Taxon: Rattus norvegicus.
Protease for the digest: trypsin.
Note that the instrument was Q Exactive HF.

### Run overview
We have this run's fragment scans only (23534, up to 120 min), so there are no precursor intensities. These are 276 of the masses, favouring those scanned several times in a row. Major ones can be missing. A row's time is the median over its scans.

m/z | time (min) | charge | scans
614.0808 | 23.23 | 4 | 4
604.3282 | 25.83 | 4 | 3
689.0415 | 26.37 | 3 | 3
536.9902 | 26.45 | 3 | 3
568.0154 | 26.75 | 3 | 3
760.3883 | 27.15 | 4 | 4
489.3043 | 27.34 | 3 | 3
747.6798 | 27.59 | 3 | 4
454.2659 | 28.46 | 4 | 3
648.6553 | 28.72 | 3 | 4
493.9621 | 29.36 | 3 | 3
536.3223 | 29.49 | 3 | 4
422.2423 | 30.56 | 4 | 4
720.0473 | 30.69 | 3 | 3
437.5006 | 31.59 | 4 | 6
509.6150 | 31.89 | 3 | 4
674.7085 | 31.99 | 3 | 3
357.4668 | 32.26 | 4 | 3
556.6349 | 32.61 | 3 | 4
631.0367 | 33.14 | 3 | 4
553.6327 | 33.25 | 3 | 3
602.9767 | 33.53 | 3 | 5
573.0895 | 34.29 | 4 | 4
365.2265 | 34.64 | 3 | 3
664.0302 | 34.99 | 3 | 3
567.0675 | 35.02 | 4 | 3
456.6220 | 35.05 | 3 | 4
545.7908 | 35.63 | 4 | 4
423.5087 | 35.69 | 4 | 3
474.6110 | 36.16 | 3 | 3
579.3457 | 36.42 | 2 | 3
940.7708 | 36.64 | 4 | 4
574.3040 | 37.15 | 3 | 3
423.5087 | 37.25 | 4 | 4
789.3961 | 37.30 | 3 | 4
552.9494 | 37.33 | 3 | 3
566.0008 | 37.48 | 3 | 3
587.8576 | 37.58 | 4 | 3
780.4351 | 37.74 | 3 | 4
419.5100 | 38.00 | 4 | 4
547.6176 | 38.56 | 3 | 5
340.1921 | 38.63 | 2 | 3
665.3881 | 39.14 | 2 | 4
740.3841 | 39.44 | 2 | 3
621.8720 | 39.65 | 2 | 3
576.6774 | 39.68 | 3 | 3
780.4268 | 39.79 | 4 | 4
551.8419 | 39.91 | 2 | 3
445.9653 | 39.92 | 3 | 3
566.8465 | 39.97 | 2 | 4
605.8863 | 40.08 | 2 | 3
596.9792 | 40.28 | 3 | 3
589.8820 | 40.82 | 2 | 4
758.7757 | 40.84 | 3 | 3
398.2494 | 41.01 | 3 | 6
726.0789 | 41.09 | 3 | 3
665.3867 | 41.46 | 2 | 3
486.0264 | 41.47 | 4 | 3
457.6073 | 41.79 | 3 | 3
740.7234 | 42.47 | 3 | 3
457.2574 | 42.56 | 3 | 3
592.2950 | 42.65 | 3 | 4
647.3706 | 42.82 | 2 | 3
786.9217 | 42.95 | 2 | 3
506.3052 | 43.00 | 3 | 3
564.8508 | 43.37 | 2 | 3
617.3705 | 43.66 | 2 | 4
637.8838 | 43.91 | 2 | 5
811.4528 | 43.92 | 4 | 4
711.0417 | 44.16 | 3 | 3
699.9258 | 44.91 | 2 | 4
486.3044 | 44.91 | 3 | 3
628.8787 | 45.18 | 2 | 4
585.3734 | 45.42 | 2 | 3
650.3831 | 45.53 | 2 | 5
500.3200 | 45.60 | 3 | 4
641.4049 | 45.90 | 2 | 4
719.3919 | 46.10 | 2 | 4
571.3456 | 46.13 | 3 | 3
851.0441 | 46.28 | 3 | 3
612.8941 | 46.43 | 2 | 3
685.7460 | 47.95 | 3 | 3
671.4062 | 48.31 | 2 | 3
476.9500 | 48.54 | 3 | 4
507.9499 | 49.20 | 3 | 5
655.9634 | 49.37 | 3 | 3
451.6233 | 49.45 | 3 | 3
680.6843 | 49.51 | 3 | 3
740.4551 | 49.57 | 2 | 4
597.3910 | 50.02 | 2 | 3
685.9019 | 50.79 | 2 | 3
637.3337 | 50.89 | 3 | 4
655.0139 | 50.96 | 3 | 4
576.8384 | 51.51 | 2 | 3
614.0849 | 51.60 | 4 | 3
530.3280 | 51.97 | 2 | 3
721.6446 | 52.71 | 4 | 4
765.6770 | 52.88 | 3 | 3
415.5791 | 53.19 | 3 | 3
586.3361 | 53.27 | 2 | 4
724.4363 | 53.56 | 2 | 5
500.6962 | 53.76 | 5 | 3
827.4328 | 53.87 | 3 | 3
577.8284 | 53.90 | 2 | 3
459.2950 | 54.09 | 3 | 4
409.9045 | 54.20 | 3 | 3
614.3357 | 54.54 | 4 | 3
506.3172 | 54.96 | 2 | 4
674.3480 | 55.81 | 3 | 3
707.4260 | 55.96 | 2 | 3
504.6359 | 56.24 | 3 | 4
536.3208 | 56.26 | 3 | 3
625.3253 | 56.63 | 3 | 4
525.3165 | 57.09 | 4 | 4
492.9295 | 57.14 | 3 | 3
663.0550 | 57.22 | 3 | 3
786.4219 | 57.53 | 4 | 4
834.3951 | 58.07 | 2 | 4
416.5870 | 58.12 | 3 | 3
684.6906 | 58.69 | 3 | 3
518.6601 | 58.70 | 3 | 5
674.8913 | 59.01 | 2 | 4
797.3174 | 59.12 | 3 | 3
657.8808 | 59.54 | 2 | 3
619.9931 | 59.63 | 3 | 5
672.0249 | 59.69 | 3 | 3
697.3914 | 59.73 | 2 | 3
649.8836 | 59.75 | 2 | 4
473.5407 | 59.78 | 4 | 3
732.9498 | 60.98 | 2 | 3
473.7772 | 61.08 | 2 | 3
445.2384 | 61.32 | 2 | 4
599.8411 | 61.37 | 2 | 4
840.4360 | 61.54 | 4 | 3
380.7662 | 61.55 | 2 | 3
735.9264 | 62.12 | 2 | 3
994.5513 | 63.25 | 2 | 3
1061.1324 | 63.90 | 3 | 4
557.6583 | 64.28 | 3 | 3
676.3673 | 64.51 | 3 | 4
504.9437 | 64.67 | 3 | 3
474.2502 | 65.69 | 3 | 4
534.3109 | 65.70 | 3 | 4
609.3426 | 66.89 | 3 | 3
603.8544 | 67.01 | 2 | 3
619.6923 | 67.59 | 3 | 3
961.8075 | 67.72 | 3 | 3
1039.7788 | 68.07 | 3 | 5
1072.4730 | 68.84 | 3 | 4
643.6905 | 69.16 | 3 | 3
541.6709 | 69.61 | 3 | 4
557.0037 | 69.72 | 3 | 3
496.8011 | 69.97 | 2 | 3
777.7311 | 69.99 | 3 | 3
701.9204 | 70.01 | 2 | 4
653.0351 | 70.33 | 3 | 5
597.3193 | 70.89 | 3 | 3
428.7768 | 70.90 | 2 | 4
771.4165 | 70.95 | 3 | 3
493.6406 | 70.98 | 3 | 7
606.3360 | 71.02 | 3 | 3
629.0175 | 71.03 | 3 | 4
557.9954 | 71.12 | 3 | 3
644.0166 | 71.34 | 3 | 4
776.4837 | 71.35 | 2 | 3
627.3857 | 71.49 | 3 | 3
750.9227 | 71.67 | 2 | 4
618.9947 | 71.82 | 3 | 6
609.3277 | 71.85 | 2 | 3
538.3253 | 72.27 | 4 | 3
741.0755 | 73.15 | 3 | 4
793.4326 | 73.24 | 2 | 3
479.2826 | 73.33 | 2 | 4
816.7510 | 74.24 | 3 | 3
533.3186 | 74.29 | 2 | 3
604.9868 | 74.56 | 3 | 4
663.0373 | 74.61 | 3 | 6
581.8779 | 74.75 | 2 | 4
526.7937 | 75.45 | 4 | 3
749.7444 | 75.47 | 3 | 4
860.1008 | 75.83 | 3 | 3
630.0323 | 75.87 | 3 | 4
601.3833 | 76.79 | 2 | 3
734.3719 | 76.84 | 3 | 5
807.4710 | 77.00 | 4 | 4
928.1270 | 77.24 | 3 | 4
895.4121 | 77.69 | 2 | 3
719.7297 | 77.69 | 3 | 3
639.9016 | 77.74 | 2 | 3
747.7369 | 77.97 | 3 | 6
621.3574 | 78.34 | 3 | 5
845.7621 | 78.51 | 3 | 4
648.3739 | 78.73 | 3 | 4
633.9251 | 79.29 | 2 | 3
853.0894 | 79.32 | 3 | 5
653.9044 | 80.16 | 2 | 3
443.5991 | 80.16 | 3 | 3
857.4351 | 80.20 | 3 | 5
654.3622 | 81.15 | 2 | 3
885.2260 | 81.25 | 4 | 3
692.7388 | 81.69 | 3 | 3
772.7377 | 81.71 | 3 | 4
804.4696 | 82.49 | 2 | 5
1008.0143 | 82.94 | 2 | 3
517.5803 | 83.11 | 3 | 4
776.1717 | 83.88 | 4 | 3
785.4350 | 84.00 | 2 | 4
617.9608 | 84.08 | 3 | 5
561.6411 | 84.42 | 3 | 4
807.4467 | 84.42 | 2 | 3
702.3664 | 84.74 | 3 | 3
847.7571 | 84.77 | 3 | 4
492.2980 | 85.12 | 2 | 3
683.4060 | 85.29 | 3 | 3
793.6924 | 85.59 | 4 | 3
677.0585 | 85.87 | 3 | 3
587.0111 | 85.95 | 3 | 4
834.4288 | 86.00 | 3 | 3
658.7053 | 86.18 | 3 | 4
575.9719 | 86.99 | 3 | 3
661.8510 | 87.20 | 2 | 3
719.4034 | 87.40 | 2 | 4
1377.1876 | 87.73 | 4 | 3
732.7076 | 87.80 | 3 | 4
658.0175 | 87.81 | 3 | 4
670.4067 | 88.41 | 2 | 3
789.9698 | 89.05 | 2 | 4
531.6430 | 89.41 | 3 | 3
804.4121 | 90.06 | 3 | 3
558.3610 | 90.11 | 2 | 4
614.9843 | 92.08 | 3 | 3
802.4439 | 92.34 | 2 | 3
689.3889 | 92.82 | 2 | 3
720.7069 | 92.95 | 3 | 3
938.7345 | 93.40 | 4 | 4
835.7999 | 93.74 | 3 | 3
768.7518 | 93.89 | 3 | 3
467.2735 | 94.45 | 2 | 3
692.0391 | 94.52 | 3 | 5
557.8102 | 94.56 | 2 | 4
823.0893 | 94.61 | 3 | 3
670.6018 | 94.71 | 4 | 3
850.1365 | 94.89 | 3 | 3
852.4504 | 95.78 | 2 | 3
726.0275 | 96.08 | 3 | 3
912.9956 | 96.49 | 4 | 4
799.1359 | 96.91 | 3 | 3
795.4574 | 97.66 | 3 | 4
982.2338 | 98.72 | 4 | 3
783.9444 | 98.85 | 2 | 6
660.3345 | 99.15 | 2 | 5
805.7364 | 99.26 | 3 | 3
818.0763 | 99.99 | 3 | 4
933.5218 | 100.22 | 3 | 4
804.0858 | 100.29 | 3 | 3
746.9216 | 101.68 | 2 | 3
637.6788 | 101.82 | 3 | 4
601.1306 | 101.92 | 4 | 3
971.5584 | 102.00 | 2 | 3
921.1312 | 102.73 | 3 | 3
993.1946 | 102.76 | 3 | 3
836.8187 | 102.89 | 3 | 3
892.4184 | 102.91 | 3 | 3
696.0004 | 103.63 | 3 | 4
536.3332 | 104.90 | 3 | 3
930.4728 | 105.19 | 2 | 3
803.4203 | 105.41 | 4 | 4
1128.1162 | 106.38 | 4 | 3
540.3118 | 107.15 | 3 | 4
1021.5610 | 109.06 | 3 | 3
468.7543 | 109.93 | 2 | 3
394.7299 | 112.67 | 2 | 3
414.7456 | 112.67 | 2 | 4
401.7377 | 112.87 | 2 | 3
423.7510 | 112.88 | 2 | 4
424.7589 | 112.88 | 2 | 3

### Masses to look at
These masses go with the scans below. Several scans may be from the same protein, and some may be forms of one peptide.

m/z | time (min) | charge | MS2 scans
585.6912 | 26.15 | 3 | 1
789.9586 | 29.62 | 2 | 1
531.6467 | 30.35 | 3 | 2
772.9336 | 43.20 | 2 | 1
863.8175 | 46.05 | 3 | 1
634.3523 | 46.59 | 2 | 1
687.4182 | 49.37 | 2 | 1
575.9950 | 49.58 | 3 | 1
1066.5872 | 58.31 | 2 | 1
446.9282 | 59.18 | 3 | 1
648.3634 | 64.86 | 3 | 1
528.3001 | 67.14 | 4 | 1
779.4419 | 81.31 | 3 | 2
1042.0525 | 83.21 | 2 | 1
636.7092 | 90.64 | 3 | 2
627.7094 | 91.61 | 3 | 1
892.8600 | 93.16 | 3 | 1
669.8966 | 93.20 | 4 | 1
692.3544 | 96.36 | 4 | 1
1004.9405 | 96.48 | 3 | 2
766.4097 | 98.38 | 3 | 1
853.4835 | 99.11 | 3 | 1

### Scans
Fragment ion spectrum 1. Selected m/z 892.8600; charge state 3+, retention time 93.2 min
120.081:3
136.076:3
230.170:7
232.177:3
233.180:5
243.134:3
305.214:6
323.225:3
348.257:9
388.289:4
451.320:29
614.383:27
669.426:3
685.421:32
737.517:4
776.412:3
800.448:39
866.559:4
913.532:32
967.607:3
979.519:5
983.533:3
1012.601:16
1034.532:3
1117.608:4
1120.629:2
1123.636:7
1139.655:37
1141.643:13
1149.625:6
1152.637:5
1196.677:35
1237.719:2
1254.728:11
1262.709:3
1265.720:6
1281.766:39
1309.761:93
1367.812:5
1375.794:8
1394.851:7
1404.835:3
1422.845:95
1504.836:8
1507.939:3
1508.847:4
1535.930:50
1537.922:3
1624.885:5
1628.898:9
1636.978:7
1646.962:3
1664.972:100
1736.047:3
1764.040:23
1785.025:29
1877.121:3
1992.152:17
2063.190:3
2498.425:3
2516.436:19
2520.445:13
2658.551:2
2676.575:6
Match: [TMTpro]-K[TMTpro]ETGDGIILEVLDAYK[TMTpro] [99%]
From: Protein piccolo (Pclo, Q9JKS6)
Assignments: immonium Y = 136.08 | int(LE) = 243.13 | tag ion = 305.21 | y(1) = 451.32 | y(2) = 614.38 | y(3) = 685.42 | b(1) = 737.52 | y(4) = 800.45 | b(2) = 866.56 | y(5) = 913.53 | b(3) = 967.61 | y(6) = 1012.60 | y(7)-H2O = 1123.64 | b(5) = 1139.66 | y(7) = 1141.64 | b(6) = 1196.68 | y(8) = 1254.73 | a(7) = 1281.77 | b(7) = 1309.76 | y(9) = 1367.81 | a(8) = 1394.85 | b(8)-H2O = 1404.84 | b(8) = 1422.85 | a(9) = 1507.94 | b(9) = 1535.93 | y(11) = 1537.92 | a(10) = 1636.98 | b(10)-H2O = 1646.96 | b(10) = 1664.97 | a(11) = 1736.05 | b(11) = 1764.04 | b(12) = 1877.12 | b(13) = 1992.15 | b(14) = 2063.19 | prec = 2676.58

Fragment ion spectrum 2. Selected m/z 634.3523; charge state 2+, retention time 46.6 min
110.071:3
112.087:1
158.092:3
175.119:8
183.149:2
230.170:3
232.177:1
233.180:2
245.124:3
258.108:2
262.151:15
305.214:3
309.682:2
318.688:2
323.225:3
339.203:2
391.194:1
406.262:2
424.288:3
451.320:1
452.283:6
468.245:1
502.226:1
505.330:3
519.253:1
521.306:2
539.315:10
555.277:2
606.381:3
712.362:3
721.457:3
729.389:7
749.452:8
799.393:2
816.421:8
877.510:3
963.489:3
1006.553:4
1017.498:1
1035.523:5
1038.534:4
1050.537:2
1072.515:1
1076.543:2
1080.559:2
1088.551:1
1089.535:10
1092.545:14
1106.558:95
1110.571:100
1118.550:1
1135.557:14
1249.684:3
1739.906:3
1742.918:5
Match: [TMTpro]-FSPIQESR [99%]
From: Protein piccolo (Pclo, Q9JKS6)
Assignments: immonium R-NH3 = 112.09 | y(1)-NH3 = 158.09 | y(1) = 175.12 | y(2)-NH3 = 245.12 | y(2) = 262.15 | tag ion = 305.21 | int(PIQ) = 339.20 | y(3) = 391.19 | a(1) = 424.29 | b(1) = 452.28 | int(PIQE) = 468.25 | y(4)-NH3 = 502.23 | y(4) = 519.25 | b(2)-H2O = 521.31 | b(2) = 539.32 | int(PIQES) = 555.28 | y(6)-NH3 = 712.36 | a(4) = 721.46 | y(6) = 729.39 | b(4) = 749.45 | y(7)-NH3 = 799.39 | y(7) = 816.42 | b(5) = 877.51 | b(6) = 1006.55

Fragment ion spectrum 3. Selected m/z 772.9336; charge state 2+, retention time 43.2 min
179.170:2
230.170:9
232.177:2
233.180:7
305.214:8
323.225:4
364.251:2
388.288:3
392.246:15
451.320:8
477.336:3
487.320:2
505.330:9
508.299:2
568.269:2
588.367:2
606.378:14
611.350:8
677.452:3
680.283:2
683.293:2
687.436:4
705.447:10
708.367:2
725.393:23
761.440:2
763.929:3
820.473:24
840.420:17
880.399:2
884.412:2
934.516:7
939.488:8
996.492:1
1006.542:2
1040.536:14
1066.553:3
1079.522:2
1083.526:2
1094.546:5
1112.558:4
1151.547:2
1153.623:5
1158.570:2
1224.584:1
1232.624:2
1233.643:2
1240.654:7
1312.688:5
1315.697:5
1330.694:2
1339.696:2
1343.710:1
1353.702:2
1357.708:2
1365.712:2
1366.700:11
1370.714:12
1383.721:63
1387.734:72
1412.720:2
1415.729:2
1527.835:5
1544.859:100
Match: [TMTpro]-SITVDNC[Carbamidomethyl]K[TMTpro] [99%]
From: Adenylyl cyclase-associated protein 2 (Cap2, P52481) (or a close relative)
Assignments: tag ion = 305.21 | a(1) = 364.25 | b(1) = 392.25 | y(1) = 451.32 | a(2) = 477.34 | b(2)-H2O = 487.32 | b(2) = 505.33 | b(3)-H2O = 588.37 | b(3) = 606.38 | y(2) = 611.35 | a(4) = 677.45 | b(4)-H2O = 687.44 | b(4) = 705.45 | y(3)-NH3 = 708.37 | y(3) = 725.39 | prec-H2O++ = 763.93 | b(5) = 820.47 | y(4) = 840.42 | b(6) = 934.52 | y(5) = 939.49 | y(6) = 1040.54 | a(7) = 1066.55 | b(7) = 1094.55 | y(7) = 1153.62 | prec = 1544.86

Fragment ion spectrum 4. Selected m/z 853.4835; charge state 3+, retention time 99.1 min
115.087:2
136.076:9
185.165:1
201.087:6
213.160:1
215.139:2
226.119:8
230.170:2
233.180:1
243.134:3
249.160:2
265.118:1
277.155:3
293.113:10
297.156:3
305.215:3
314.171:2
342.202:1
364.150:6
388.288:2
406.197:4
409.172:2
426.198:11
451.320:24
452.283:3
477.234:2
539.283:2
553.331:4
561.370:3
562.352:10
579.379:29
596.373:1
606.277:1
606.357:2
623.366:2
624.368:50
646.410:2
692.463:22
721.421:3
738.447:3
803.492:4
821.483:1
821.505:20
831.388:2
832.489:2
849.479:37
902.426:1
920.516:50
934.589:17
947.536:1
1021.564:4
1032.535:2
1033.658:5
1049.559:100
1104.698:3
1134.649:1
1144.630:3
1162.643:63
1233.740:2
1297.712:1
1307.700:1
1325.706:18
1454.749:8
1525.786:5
Match: [TMTpro]-FTAPQAELYEAVLEIQK[TMTpro] [99%]
From: Xaa-Pro aminopeptidase 3 (Xpnpep3, B5DEQ3)
Assignments: immonium Y = 136.08 | int(VL-CO) = 185.17 | int(AE) = 201.09 | int(VL) = 213.16 | int(EL-CO) = 215.14 | int(PQ) = 226.12 | int(EL) = 243.13 | int(LY-CO) = 249.16 | int(YE-CO) = 265.12 | int(LY) = 277.16 | int(YE) = 293.11 | int(APQ) = 297.16 | tag ion = 305.22 | int(AEL) = 314.17 | int(VLE) = 342.20 | int(YEA) = 364.15 | int(ELY) = 406.20 | int(PQAE) = 426.20 | y(1) = 451.32 | b(1) = 452.28 | int(AELY) = 477.23 | int(PQAEL) = 539.28 | b(2) = 553.33 | y(2)-H2O = 561.37 | y(2)-NH3 = 562.35 | y(2) = 579.38 | a(3) = 596.37 | b(3)-H2O = 606.36 | b(3) = 624.37 | y(3) = 692.46 | b(4) = 721.42 | y(4)-H2O = 803.49 | a(5) = 821.48 | y(4) = 821.51 | b(5) = 849.48 | b(6) = 920.52 | y(5) = 934.59 | a(7) = 1021.56 | b(7)-NH3 = 1032.54 | y(6) = 1033.66 | b(7) = 1049.56 | y(7) = 1104.70 | a(8) = 1134.65 | b(8)-H2O = 1144.63 | b(8) = 1162.64 | y(8) = 1233.74 | a(9) = 1297.71 | b(9)-H2O = 1307.70 | b(9) = 1325.71 | b(10) = 1454.75 | b(11) = 1525.79

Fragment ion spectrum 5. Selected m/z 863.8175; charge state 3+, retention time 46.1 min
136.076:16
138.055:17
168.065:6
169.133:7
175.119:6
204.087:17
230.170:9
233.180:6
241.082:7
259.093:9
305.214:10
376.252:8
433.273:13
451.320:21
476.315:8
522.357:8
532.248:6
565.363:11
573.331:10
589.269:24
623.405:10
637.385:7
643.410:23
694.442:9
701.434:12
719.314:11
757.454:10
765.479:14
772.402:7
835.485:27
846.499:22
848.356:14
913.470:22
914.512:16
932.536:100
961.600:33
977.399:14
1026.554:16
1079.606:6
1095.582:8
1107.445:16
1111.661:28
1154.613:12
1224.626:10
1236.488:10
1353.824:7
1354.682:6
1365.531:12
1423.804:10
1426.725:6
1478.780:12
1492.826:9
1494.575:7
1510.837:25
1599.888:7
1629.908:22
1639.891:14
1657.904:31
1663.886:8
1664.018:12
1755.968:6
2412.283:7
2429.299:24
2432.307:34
Match: [TMTpro]-TDSAK[TMTpro]PSQSFPPTGEK[TMTpro] [90%]
From: Protein piccolo (Pclo, Q9JKS6)
Assignments: tag ion = 305.21 | y(1) = 451.32 | y(3) = 637.39 | y(5) = 835.49 | y(6) = 932.54 | y(7) = 1079.61 | b(5) = 1111.66 | b(8) = 1423.80 | y(11) = 1478.78 | b(9)-H2O = 1492.83 | b(9) = 1510.84 | a(10) = 1629.91 | b(10)-H2O = 1639.89 | b(10) = 1657.90
Likely also present: [TMTpro]-AGPLGGSSYEEEEEEEGGGGGER (3+), giving y(1) = 175.12 | b(2) = 433.27 | y(6) = 532.25 | y(7) = 589.27 | b(4) = 643.41 | b(6) = 757.45

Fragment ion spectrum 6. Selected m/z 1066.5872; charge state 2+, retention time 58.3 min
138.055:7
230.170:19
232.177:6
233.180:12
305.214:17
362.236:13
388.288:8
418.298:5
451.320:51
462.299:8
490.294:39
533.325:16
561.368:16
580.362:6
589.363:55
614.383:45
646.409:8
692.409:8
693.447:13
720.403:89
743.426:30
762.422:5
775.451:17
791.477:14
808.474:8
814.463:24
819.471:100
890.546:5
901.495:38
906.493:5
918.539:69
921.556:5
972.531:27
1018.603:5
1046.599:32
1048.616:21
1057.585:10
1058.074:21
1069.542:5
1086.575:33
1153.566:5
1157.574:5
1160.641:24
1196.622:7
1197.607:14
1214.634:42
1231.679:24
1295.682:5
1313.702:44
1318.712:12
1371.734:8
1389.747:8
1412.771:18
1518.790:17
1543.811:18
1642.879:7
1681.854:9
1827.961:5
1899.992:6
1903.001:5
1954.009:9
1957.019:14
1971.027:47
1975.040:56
Match: [TMTpro]-GQVMVVQNASAEYK[TMTpro] [99%]
From: Protein piccolo (Pclo, Q9JKS6)
Assignments: tag ion = 305.21 | b(1) = 362.24 | y(1) = 451.32 | a(2) = 462.30 | b(2) = 490.29 | a(3) = 561.37 | b(3) = 589.36 | y(2) = 614.38 | a(4) = 692.41 | b(4) = 720.40 | y(3) = 743.43 | a(5) = 791.48 | y(4) = 814.46 | b(5) = 819.47 | a(6) = 890.55 | y(5) = 901.50 | b(6) = 918.54 | y(6) = 972.53 | a(7) = 1018.60 | b(7) = 1046.60 | prec-H2O++ = 1057.59 | prec-NH3++ = 1058.07 | y(7)-NH3 = 1069.54 | y(7) = 1086.58 | b(8) = 1160.64 | y(8)-H2O = 1196.62 | y(8)-NH3 = 1197.61 | y(8) = 1214.63 | b(9) = 1231.68 | y(9)-H2O = 1295.68 | y(9) = 1313.70 | b(10) = 1318.71 | b(11)-H2O = 1371.73 | b(11) = 1389.75 | y(10) = 1412.77 | b(12) = 1518.79 | y(11) = 1543.81 | y(12) = 1642.88 | b(13) = 1681.85

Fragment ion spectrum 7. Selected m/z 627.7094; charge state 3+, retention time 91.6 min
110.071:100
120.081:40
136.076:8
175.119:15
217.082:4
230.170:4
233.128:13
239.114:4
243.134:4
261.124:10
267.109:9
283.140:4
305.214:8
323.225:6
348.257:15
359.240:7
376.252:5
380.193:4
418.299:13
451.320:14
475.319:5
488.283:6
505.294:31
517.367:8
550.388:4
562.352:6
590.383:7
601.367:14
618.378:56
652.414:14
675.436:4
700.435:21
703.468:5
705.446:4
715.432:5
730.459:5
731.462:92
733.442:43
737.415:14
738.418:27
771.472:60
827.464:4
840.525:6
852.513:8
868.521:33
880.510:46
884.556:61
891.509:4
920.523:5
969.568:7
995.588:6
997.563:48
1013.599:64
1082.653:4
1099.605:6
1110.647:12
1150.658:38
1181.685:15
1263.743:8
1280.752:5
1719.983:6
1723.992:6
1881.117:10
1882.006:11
Match: [TMTpro]-AEILHEIAVLELAR [99%]
From: Serine/threonine-protein kinase 17B (Stk17b, Q91XS8)
Assignments: immonium H = 110.07 | y(1) = 175.12 | int(HE-CO) = 239.11 | int(EI) = 243.13 | int(HE) = 267.11 | tag ion = 305.21 | a(1) = 348.26 | y(3) = 359.24 | b(1) = 376.25 | int(LHE) = 380.19 | y(4) = 488.28 | b(2) = 505.29 | a(3) = 590.38 | y(5) = 601.37 | b(3) = 618.38 | y(6) = 700.44 | a(4) = 703.47 | b(4) = 731.46 | y(7) = 771.47 | a(5) = 840.53 | b(5) = 868.52 | y(8) = 884.56 | a(6) = 969.57 | y(9)-H2O = 995.59 | b(6) = 997.56 | y(9) = 1013.60 | a(7) = 1082.65 | b(7) = 1110.65 | y(10) = 1150.66 | b(8) = 1181.69 | y(11) = 1263.74 | b(9) = 1280.75 | prec = 1881.12

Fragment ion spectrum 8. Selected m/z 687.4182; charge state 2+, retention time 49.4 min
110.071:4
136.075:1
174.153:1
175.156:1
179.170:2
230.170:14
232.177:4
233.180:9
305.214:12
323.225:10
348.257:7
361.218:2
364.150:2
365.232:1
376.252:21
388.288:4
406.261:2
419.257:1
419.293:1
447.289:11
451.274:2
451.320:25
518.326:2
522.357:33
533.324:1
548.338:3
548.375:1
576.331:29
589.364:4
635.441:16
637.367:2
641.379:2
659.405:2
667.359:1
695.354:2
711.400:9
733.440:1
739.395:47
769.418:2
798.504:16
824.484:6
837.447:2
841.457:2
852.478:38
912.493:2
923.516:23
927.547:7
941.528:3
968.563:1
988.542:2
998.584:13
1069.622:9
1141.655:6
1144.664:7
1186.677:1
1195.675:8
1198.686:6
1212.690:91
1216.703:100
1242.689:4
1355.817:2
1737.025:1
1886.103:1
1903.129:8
Match: [TMTpro]-AAEYIAK[TMTpro] [99%]
From: Chimerin 1 (Chn1, A0A8I5ZUM2)
Assignments: immonium Y = 136.08 | tag ion = 305.21 | a(1) = 348.26 | int(AEY) = 364.15 | b(1) = 376.25 | a(2) = 419.29 | b(2) = 447.29 | y(1) = 451.32 | y(2) = 522.36 | a(3) = 548.34 | b(3) = 576.33 | y(3) = 635.44 | a(4) = 711.40 | b(4) = 739.40 | y(4) = 798.50 | a(5) = 824.48 | b(5) = 852.48 | b(6) = 923.52 | y(5) = 927.55 | y(6) = 998.58

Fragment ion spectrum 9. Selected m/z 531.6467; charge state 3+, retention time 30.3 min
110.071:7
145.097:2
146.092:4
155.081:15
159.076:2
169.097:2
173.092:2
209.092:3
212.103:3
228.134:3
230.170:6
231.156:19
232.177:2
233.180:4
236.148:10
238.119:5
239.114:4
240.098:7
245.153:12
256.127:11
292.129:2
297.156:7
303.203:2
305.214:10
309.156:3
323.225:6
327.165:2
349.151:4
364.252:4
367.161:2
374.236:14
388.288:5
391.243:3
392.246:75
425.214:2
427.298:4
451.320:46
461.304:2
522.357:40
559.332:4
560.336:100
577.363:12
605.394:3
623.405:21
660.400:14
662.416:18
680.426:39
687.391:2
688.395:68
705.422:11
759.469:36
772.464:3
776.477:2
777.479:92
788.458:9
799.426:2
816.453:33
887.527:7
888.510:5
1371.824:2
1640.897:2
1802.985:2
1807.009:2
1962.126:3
Match: [TMTpro]-SPAQQPGTAK[TMTpro] [99%]
From: Protein piccolo (Pclo, Q9JKS6)
Assignments: int(TA-CO) = 145.10 | int(PG) = 155.08 | int(GT) = 159.08 | int(PA) = 169.10 | int(TA) = 173.09 | int(PAQ) = 297.16 | y(3)-H2O++ = 303.20 | tag ion = 305.21 | int(PGTA) = 327.17 | a(1) = 364.25 | b(1) = 392.25 | int(PAQQ) = 425.21 | y(1) = 451.32 | a(2) = 461.30 | y(2) = 522.36 | b(3) = 560.34 | y(3)-H2O = 605.39 | y(3) = 623.41 | a(4) = 660.40 | y(4)-H2O = 662.42 | y(4) = 680.43 | b(4) = 688.40 | y(5)-H2O = 759.47 | y(5) = 777.48 | a(5) = 788.46 | b(5)-NH3 = 799.43 | b(5) = 816.45 | y(6)-H2O = 887.53 | y(6)-NH3 = 888.51

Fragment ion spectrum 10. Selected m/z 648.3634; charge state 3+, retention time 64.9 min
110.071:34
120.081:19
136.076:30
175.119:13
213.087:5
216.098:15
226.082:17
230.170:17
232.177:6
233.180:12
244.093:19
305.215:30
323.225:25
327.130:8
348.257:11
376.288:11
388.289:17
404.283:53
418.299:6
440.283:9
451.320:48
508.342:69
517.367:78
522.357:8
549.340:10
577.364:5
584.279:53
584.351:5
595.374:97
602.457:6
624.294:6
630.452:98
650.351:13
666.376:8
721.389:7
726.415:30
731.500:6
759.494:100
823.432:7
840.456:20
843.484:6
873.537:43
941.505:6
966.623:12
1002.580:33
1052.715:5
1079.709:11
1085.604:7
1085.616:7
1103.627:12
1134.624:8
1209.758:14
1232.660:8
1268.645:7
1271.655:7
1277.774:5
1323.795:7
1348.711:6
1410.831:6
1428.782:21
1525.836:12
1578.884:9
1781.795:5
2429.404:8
Match: [TMTpro]-VLLENETNMSGK[TMTpro] [99%]
From: Coiled-coil domain-containing protein 181 (Ccdc181, Q6AYN9)
Assignments: int(TN) = 216.10 | int(EN-H2O) = 226.08 | int(EN) = 244.09 | tag ion = 305.22 | a(1) = 376.29 | b(1) = 404.28 | y(1) = 451.32 | y(2) = 508.34 | b(2) = 517.37 | y(3)-H2O = 577.36 | y(3) = 595.37 | a(3) = 602.46 | b(3) = 630.45 | y(4) = 726.42 | a(4) = 731.50 | b(4) = 759.49 | y(5)-NH3 = 823.43 | y(5) = 840.46 | b(5) = 873.54 | y(6) = 941.51 | b(6) = 1002.58 | b(7)-H2O = 1085.62 | b(7) = 1103.63 | b(9) = 1348.71

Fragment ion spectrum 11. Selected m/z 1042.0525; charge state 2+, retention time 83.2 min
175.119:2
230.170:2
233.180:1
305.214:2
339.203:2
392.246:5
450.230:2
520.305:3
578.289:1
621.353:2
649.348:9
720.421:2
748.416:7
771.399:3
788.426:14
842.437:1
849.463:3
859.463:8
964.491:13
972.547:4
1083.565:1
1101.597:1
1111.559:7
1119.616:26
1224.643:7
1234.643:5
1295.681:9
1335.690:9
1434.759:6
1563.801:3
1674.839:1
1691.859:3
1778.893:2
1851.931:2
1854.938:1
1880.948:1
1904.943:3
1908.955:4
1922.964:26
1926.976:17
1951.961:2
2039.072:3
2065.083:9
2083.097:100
Match: [TMTpro]-SQEVTDFLAPLQTSSR [99%]
From: Protein piccolo (Pclo, Q9JKS6)
Assignments: y(1) = 175.12 | tag ion = 305.21 | int(PLQ) = 339.20 | b(1) = 392.25 | y(4) = 450.23 | b(2) = 520.31 | y(5) = 578.29 | a(3) = 621.35 | b(3) = 649.35 | a(4) = 720.42 | b(4) = 748.42 | y(7)-NH3 = 771.40 | y(7) = 788.43 | y(8)-NH3 = 842.44 | b(5) = 849.46 | y(8) = 859.46 | b(6) = 964.49 | y(9) = 972.55 | a(7) = 1083.57 | y(10)-H2O = 1101.60 | b(7) = 1111.56 | y(10) = 1119.62 | b(8) = 1224.64 | y(11) = 1234.64 | b(9) = 1295.68 | y(12) = 1335.69 | y(13) = 1434.76 | y(14) = 1563.80 | y(15)-NH3 = 1674.84 | y(15) = 1691.86 | prec = 2083.10

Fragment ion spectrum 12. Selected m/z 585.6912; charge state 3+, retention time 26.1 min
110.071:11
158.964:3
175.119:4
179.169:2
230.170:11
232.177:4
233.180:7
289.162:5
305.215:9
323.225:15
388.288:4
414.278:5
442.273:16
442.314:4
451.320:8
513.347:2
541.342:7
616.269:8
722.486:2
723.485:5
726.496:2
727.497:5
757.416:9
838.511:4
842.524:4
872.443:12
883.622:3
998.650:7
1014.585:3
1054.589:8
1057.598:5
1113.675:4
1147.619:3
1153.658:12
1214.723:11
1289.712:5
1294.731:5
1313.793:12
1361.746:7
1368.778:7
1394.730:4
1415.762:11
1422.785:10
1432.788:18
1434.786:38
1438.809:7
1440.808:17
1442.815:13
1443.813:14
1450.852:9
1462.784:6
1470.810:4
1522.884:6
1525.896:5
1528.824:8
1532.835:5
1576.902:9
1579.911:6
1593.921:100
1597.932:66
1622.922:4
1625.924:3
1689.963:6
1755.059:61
Match: [TMTpro]-HVTDDK[TMTpro]K[TMTpro] [99%]
From: Adenylyl cyclase-associated protein 2 (Cap2, P52481)
Assignments: immonium H = 110.07 | tag ion = 305.22 | a(1) = 414.28 | b(1) = 442.27 | y(2)++ = 442.31 | y(1) = 451.32 | a(2) = 513.35 | b(2) = 541.34 | b(4) = 757.42 | b(5) = 872.44 | y(2) = 883.62 | y(3) = 998.65 | y(4) = 1113.68 | y(5) = 1214.72 | y(6) = 1313.79 | prec = 1755.06

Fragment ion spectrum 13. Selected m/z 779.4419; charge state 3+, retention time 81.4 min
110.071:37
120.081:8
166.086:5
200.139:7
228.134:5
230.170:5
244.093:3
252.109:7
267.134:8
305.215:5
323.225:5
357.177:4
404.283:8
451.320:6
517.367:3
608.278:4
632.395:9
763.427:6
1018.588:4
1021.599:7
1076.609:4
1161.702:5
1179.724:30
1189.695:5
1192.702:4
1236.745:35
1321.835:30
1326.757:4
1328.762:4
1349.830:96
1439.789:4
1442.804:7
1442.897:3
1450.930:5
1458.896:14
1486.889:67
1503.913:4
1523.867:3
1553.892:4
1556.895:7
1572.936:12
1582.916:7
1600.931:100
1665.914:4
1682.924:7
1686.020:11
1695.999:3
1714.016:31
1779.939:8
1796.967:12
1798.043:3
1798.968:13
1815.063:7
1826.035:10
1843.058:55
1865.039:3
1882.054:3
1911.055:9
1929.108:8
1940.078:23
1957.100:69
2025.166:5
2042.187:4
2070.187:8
Match: [TMTpro]-VIDK[TMTpro]DGIHNLENITF [99%]
From: Proteasome subunit beta type-2 (Psmb2, P40307)
Assignments: immonium H = 110.07 | immonium F = 120.08 | y(1) = 166.09 | int(NL-CO) = 200.14 | int(NL) = 228.13 | int(EN) = 244.09 | int(HN) = 252.11 | y(2) = 267.13 | tag ion = 305.22 | int(NLE) = 357.18 | b(1) = 404.28 | b(2) = 517.37 | b(3) = 632.40 | b(5) = 1179.72 | b(6) = 1236.75 | a(7) = 1321.84 | b(7) = 1349.83 | a(8) = 1458.90 | b(8) = 1486.89 | a(9) = 1572.94 | b(9)-H2O = 1582.92 | b(9) = 1600.93 | a(10) = 1686.02 | b(10)-H2O = 1696.00 | b(10) = 1714.02 | a(11) = 1815.06 | b(11)-NH3 = 1826.04 | b(11) = 1843.06 | a(12) = 1929.11 | b(12)-NH3 = 1940.08 | b(12) = 1957.10 | a(13) = 2042.19 | b(13) = 2070.19

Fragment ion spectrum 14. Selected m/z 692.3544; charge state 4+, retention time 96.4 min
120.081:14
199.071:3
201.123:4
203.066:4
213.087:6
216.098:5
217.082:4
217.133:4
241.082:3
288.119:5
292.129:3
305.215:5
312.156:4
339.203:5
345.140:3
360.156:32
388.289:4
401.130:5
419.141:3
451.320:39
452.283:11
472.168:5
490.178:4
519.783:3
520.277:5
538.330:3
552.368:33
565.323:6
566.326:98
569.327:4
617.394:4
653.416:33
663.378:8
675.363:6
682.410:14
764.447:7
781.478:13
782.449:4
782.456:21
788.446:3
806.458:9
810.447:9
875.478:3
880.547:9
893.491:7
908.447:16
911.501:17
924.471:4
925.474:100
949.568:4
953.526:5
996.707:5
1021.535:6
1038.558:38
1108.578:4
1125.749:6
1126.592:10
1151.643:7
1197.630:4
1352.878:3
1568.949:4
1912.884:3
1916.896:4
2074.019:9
Match: [TMTpro]-FNPFDLISDSEASQEETTK[TMTpro] [99%]
From: Protein piccolo (Pclo, Q9JKS6)
Assignments: immonium F = 120.08 | int(SE-H2O) = 199.07 | int(IS) = 201.12 | int(SD) = 203.07 | int(SQ) = 216.10 | int(SE) = 217.08 | int(SEA) = 288.12 | tag ion = 305.22 | int(SQE) = 345.14 | int(PFD) = 360.16 | int(SDSE) = 419.14 | y(1) = 451.32 | b(1) = 452.28 | a(2) = 538.33 | y(2) = 552.37 | b(2) = 566.33 | y(3) = 653.42 | b(3) = 663.38 | y(4)-H2O = 764.45 | a(4) = 782.45 | y(4) = 782.46 | b(4) = 810.45 | y(5)-H2O = 893.49 | b(5)-NH3 = 908.45 | y(5) = 911.50 | b(5) = 925.47 | b(6)-NH3 = 1021.54 | b(6) = 1038.56 | y(7)-H2O = 1108.58 | y(7) = 1126.59 | b(7) = 1151.64 | y(8) = 1197.63

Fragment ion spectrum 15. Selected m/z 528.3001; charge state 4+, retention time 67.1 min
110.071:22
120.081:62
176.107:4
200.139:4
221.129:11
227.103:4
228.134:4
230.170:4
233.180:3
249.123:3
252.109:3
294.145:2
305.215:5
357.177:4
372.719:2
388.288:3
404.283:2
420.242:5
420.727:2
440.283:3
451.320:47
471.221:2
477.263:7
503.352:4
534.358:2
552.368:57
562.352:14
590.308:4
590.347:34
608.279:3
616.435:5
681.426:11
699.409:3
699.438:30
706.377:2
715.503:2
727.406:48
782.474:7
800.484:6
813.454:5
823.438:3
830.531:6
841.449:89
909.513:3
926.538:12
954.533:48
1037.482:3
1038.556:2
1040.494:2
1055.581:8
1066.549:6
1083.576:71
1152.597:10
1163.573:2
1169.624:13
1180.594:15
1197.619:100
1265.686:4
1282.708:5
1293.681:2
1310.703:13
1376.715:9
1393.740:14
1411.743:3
Match: [TMTpro]-DGIHNLENITFTK[TMTpro] [99%]
From: Proteasome subunit beta type-2 (Psmb2, P40307)
Assignments: immonium H = 110.07 | immonium F = 120.08 | int(NL-CO) = 200.14 | int(TF-CO) = 221.13 | int(NL) = 228.13 | int(TF) = 249.12 | int(HN) = 252.11 | tag ion = 305.22 | int(NLE) = 357.18 | b(1) = 420.24 | y(1) = 451.32 | int(NLEN) = 471.22 | b(2) = 477.26 | y(2)-H2O = 534.36 | y(2) = 552.37 | a(3) = 562.35 | b(8)-H2O++ = 590.31 | b(3) = 590.35 | y(3)-H2O = 681.43 | a(4) = 699.41 | y(3) = 699.44 | b(10)++ = 706.38 | b(4) = 727.41 | y(4)-H2O = 782.47 | y(4) = 800.48 | a(5) = 813.45 | b(5)-H2O = 823.44 | b(5) = 841.45 | a(6) = 926.54 | b(6) = 954.53 | a(7) = 1055.58 | b(7)-NH3 = 1066.55 | b(7) = 1083.58 | a(8) = 1169.62 | b(8)-NH3 = 1180.59 | b(8) = 1197.62 | a(9) = 1282.71 | b(9)-NH3 = 1293.68 | b(9) = 1310.70 | b(10)-H2O = 1393.74 | b(10) = 1411.74

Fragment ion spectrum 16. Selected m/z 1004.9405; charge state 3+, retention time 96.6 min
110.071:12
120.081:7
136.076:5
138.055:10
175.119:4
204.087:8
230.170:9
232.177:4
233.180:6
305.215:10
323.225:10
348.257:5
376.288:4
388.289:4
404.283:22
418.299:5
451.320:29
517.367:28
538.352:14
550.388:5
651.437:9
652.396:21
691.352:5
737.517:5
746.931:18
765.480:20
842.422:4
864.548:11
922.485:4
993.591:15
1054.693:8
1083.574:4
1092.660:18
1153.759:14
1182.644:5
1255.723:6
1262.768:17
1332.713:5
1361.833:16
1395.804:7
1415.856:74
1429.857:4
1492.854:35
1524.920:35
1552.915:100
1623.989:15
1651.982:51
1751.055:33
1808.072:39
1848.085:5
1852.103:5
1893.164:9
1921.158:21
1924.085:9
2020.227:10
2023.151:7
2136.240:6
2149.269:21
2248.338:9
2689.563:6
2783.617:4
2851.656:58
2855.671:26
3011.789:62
Match: [TMTpro]-K[TMTpro]FGLVFDHVVGIVEVINSK[TMTpro] [99%]
From: Adenylyl cyclase-associated protein 2 (Cap2, P52481)
Assignments: immonium H = 110.07 | immonium F = 120.08 | tag ion = 305.22 | y(1) = 451.32 | y(2) = 538.35 | y(3) = 652.40 | b(1) = 737.52 | y(4) = 765.48 | y(5) = 864.55 | y(6) = 993.59 | b(4) = 1054.69 | y(7) = 1092.66 | b(5) = 1153.76 | y(9) = 1262.77 | y(10) = 1361.83 | b(7) = 1415.86 | a(8) = 1524.92 | b(8) = 1552.92 | a(9) = 1623.99 | b(9) = 1651.98 | b(10) = 1751.06 | b(11) = 1808.07 | a(12) = 1893.16 | b(12) = 1921.16 | b(13) = 2020.23 | b(14) = 2149.27 | b(15) = 2248.34

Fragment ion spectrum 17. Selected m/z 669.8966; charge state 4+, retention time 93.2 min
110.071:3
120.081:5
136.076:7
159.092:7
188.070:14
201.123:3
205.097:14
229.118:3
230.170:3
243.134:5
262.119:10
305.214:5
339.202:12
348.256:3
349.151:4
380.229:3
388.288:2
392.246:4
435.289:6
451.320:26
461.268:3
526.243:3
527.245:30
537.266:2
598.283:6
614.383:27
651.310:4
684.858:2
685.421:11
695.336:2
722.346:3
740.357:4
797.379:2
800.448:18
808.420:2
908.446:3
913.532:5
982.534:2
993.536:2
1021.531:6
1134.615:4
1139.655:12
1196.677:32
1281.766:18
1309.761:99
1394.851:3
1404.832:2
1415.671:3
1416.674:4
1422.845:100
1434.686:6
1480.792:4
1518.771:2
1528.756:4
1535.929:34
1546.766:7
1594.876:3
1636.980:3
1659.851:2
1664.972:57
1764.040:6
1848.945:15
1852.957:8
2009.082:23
Same neutral mass as scan 1, in a different charge state and at about the same time. The peaks in common include scan 1's b(9), b(10), b(11), y(1), y(2), y(3), y(4) and y(5).
Match: [TMTpro]-K[TMTpro]ETGDGIILEVLDAYK[TMTpro] [99%]
From: Protein piccolo (Pclo, Q9JKS6)
Assignments: immonium Y = 136.08 | int(EV-CO) = 201.12 | int(EV) = 229.12 | int(LE) = 243.13 | tag ion = 305.21 | y(1) = 451.32 | y(2) = 614.38 | y(3) = 685.42 | y(4) = 800.45 | y(5) = 913.53 | b(5) = 1139.66 | b(6) = 1196.68 | a(7) = 1281.77 | b(7) = 1309.76 | a(8) = 1394.85 | b(8)-H2O = 1404.83 | b(8) = 1422.85 | b(9) = 1535.93 | a(10) = 1636.98 | b(10) = 1664.97 | b(11) = 1764.04

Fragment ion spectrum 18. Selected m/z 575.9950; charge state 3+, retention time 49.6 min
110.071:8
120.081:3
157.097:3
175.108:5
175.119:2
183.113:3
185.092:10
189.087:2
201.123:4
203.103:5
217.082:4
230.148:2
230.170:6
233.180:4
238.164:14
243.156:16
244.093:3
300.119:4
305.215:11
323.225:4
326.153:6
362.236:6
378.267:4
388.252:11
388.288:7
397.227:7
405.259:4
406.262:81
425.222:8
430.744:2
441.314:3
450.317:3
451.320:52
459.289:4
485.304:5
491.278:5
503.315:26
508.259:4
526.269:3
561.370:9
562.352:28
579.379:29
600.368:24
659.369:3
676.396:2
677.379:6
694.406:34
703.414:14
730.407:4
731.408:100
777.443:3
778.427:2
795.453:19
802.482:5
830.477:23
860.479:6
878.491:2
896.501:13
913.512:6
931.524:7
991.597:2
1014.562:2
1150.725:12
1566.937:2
Match: [TMTpro]-TPPMVTTDQK[TMTpro] [99%]
From: Protein piccolo (Pclo, Q9JKS6)
Assignments: int(TT-CO) = 175.11 | int(VT-H2O) = 183.11 | int(TT-H2O) = 185.09 | int(TD-CO) = 189.09 | int(VT) = 201.12 | int(TT) = 203.10 | int(TD) = 217.08 | int(DQ) = 244.09 | tag ion = 305.22 | int(PPM) = 326.15 | a(1) = 378.27 | b(1) = 406.26 | int(PPMV) = 425.22 | y(1) = 451.32 | b(2)-H2O = 485.30 | b(2) = 503.32 | int(PPMVT) = 526.27 | y(2)-H2O = 561.37 | y(2)-NH3 = 562.35 | y(2) = 579.38 | b(3) = 600.37 | y(3)-H2O = 676.40 | y(3)-NH3 = 677.38 | y(3) = 694.41 | a(4) = 703.41 | b(4) = 731.41 | y(4)-H2O = 777.44 | y(4)-NH3 = 778.43 | y(4) = 795.45 | a(5) = 802.48 | b(5) = 830.48 | y(5)-H2O = 878.49 | y(5) = 896.50 | b(6)-H2O = 913.51 | b(6) = 931.52 | b(7)-H2O = 1014.56

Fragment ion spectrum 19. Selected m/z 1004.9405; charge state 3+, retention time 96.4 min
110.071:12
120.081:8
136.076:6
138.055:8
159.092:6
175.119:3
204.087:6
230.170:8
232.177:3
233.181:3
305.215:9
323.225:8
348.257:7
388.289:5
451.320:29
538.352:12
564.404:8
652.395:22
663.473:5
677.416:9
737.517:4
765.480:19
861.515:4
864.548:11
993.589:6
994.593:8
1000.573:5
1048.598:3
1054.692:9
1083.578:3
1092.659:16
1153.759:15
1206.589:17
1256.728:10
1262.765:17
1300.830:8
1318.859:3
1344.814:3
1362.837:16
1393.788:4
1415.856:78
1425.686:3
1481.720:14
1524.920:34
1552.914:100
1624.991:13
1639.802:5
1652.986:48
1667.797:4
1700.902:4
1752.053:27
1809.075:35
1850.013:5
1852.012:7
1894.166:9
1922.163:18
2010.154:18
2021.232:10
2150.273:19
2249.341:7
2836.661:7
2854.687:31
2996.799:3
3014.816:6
The same precursor as scan 16 and at about the same time. The peaks in common include that scan's y(1), y(2), y(3), y(4), y(5), y(6), y(7) and y(9).
Match: [TMTpro]-K[TMTpro]FGLVFDHVVGIVEVINSK[TMTpro] [99%]
From: Adenylyl cyclase-associated protein 2 (Cap2, P52481)
Assignments: immonium H = 110.07 | immonium F = 120.08 | tag ion = 305.22 | y(1) = 451.32 | y(2) = 538.35 | y(3) = 652.40 | b(1) = 737.52 | y(4) = 765.48 | y(5) = 864.55 | y(6) = 993.59 | b(4) = 1054.69 | y(7) = 1092.66 | b(5) = 1153.76 | y(9) = 1262.77 | b(6) = 1300.83 | y(10)-NH3 = 1344.81 | b(7) = 1415.86 | a(8) = 1524.92 | b(8) = 1552.91

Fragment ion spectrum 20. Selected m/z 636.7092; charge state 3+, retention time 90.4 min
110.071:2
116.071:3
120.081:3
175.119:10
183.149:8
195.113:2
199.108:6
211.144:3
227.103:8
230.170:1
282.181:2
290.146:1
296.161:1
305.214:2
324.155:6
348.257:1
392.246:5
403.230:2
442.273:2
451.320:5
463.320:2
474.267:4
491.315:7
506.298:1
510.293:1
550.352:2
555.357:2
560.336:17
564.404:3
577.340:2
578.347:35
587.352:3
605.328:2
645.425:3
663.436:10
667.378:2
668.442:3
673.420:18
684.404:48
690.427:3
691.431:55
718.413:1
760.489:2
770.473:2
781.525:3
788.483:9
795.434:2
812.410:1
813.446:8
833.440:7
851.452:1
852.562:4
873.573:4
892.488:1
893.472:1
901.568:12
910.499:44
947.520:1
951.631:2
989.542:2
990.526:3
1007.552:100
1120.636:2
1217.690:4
Match: [TMTpro]-SVSIPIPPEPLALDR [99%]
From: Protein piccolo (Pclo, Q9JKS6)
Assignments: y(1) = 175.12 | int(IP-CO) = 183.15 | int(PP) = 195.11 | int(PE-CO) = 199.11 | int(IP) = 211.14 | int(PE) = 227.10 | int(PLA) = 282.18 | y(2) = 290.15 | tag ion = 305.21 | int(PPE) = 324.16 | b(1) = 392.25 | y(3) = 403.23 | a(2) = 463.32 | y(4) = 474.27 | b(2) = 491.32 | y(14)+++ = 506.30 | int(PLALD) = 510.29 | a(3) = 550.35 | b(3)-H2O = 560.34 | b(3) = 578.35 | y(5) = 587.35 | int(PPEPLA) = 605.33 | a(4) = 663.44 | y(6)-NH3 = 667.38 | b(4)-H2O = 673.42 | y(6) = 684.40 | b(4) = 691.43 | a(5) = 760.49 | b(5)-H2O = 770.47 | b(5) = 788.48 | y(7)-H2O = 795.43 | y(7) = 813.45 | a(6) = 873.57 | y(8)-H2O = 892.49 | y(8)-NH3 = 893.47 | b(6) = 901.57 | y(8) = 910.50 | y(9)-H2O = 989.54 | y(9)-NH3 = 990.53 | y(9) = 1007.55 | y(10) = 1120.64 | y(11) = 1217.69

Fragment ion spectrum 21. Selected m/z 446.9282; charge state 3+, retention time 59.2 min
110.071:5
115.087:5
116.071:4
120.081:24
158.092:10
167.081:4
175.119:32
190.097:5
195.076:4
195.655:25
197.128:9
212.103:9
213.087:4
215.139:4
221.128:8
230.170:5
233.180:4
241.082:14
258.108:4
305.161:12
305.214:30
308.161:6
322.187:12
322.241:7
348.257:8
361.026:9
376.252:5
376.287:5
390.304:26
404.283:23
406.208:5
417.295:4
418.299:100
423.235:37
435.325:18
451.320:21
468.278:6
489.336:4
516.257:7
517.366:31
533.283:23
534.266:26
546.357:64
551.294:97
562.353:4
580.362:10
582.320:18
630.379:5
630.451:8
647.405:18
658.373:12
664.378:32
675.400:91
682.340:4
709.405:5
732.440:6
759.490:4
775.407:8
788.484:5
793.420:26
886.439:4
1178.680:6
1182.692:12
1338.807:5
Match: [TMTpro]-IQEIQTFR [99%]
From: Adenylyl cyclase-associated protein 2 (Cap2, P52481)
Assignments: immonium F = 120.08 | y(1)-NH3 = 158.09 | y(1) = 175.12 | int(QE) = 258.11 | y(2)-NH3 = 305.16 | tag ion = 305.21 | y(2) = 322.19 | a(1) = 390.30 | y(3)-NH3 = 406.21 | b(1) = 418.30 | y(3) = 423.24 | y(4)-H2O = 533.28 | y(4)-NH3 = 534.27 | b(2) = 546.36 | y(4) = 551.29 | a(3) = 647.41 | b(3)-NH3 = 658.37 | y(5) = 664.38 | b(3) = 675.40 | y(6)-H2O = 775.41 | b(4) = 788.48 | y(6) = 793.42

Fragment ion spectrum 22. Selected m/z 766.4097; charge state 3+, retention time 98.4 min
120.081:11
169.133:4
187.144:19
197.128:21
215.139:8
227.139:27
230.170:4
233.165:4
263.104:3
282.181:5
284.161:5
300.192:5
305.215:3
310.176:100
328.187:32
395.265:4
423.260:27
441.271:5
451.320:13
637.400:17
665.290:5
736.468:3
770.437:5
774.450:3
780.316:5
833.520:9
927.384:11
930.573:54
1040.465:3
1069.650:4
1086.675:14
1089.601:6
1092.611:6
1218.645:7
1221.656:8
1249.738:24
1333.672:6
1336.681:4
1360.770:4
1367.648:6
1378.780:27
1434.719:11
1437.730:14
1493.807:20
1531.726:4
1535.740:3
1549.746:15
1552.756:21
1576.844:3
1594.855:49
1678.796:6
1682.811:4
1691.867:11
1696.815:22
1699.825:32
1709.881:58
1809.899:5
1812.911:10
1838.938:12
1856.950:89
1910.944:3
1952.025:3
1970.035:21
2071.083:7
Match: [Acetyl]-ALTLFDTDEYRPPVWK[TMTpro] [99%]
From: Chimerin 1 (Chn1, A0A8I5ZUM2)
Assignments: immonium F = 120.08 | int(PV-CO) = 169.13 | int(LT-CO) = 187.14 | int(PV) = 197.13 | int(LT) = 215.14 | b(2) = 227.14 | int(FD) = 263.10 | a(3) = 300.19 | tag ion = 305.22 | b(3)-H2O = 310.18 | b(3) = 328.19 | b(4)-H2O = 423.26 | b(4) = 441.27 | y(1) = 451.32 | y(2) = 637.40 | y(3) = 736.47 | y(4) = 833.52 | y(5) = 930.57 | y(6)-NH3 = 1069.65 | y(6) = 1086.68 | y(7) = 1249.74 | y(8)-H2O = 1360.77 | b(11) = 1367.65 | y(8) = 1378.78 | y(9) = 1493.81 | y(10)-H2O = 1576.84 | y(10) = 1594.86 | y(11)-H2O = 1691.87 | y(11) = 1709.88 | y(12)-H2O = 1838.94 | y(12) = 1856.95 | y(13)-H2O = 1952.03 | y(13) = 1970.04 | y(14) = 2071.08

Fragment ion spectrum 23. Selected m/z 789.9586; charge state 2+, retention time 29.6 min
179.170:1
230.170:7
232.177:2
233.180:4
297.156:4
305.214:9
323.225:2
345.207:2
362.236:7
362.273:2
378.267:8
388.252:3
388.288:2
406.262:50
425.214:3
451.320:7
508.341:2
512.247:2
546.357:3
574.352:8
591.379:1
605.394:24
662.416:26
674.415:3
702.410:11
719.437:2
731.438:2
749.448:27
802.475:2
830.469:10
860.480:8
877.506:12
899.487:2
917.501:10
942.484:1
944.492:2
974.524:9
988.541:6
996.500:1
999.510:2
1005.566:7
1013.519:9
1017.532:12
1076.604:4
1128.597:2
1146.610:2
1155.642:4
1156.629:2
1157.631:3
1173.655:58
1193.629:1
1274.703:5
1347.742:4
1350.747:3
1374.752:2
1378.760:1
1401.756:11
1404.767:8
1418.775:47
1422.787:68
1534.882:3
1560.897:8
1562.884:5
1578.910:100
Match: [TMTpro]-TPAQQSGPGK[TMTpro] [99%]
From: Protein piccolo (Pclo, Q9JKS6)
Assignments: int(PAQ) = 297.16 | tag ion = 305.21 | a(1) = 378.27 | b(1) = 406.26 | int(PAQQ) = 425.21 | y(1) = 451.32 | y(2) = 508.34 | int(PAQQS) = 512.25 | a(3) = 546.36 | b(3) = 574.35 | y(3) = 605.39 | y(4) = 662.42 | a(4) = 674.42 | b(4) = 702.41 | y(5)-H2O = 731.44 | y(5) = 749.45 | a(5) = 802.48 | b(5) = 830.47 | y(6)-NH3 = 860.48 | y(6) = 877.51 | b(6)-H2O = 899.49 | b(6) = 917.50 | b(7) = 974.52 | y(7)-NH3 = 988.54 | y(7) = 1005.57 | y(8) = 1076.60 | b(9) = 1128.60 | y(9)-H2O = 1155.64 | y(9)-NH3 = 1156.63 | y(9) = 1173.66 | prec = 1578.91

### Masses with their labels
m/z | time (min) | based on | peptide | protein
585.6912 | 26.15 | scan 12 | [TMTpro]-HVTDDK[TMTpro]K[TMTpro] | Cap2
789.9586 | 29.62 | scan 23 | [TMTpro]-TPAQQSGPGK[TMTpro] | Pclo
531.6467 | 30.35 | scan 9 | [TMTpro]-SPAQQPGTAK[TMTpro] | Pclo
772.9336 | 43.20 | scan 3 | [TMTpro]-SITVDNC[Carbamidomethyl]K[TMTpro] | Cap2 (or a close relative)
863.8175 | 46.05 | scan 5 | [TMTpro]-TDSAK[TMTpro]PSQSFPPTGEK[TMTpro] | Pclo
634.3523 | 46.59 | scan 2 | [TMTpro]-FSPIQESR | Pclo
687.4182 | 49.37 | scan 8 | [TMTpro]-AAEYIAK[TMTpro] | Chn1
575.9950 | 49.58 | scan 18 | [TMTpro]-TPPMVTTDQK[TMTpro] | Pclo
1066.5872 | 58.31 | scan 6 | [TMTpro]-GQVMVVQNASAEYK[TMTpro] | Pclo
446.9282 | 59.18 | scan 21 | [TMTpro]-IQEIQTFR | Cap2
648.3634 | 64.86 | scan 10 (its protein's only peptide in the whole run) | [TMTpro]-VLLENETNMSGK[TMTpro] | Ccdc181 (rests on one peptide)
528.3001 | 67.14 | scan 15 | [TMTpro]-DGIHNLENITFTK[TMTpro] | Psmb2
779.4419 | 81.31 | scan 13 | [TMTpro]-VIDK[TMTpro]DGIHNLENITF | Psmb2
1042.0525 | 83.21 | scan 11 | [TMTpro]-SQEVTDFLAPLQTSSR | Pclo
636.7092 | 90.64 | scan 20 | [TMTpro]-SVSIPIPPEPLALDR | Pclo
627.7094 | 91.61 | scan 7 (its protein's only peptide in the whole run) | [TMTpro]-AEILHEIAVLELAR | Stk17b (rests on one peptide)
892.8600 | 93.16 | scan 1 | [TMTpro]-K[TMTpro]ETGDGIILEVLDAYK[TMTpro] | Pclo
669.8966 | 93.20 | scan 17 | [TMTpro]-K[TMTpro]ETGDGIILEVLDAYK[TMTpro] | Pclo
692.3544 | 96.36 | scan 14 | [TMTpro]-FNPFDLISDSEASQEETTK[TMTpro] | Pclo
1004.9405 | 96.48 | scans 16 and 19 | [TMTpro]-K[TMTpro]FGLVFDHVVGIVEVINSK[TMTpro] | Cap2
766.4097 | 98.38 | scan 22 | [Acetyl]-ALTLFDTDEYRPPVWK[TMTpro] | Chn1
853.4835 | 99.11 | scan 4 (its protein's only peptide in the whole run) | [TMTpro]-FTAPQAELYEAVLEIQK[TMTpro] | Xpnpep3 (rests on one peptide)

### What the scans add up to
- Scans 1, 2, 5, 6, 9, 11, 14, 17, 18, 20 and 23: 10 peptides of Protein piccolo (Pclo, Q9JKS6). These scans cover residues 169-187, 346-355, 375-384, 748-763, 1133-1142, 2251-2266, 2642-2656, 4034-4049, 4149-4156 and 4686-4699 of its 5085 residues.
- Scans 3, 12, 16, 19 and 21: 4 peptides of Adenylyl cyclase-associated protein 2 (Cap2, P52481). These scans cover residues 115-122, 280-286 and 372-398 of its 477 residues. 1 of the peptides could also come from a close relative.
- Scans 8 and 22: 2 peptides of Chimerin 1 (Chn1, A0A8I5ZUM2). These scans cover residues 123-138 and 251-257 of its 580 residues.
- Scans 13 and 15: 2 peptides of Proteasome subunit beta type-2 (Psmb2, P40307). These scans cover residues 182-198 of its 201 residues.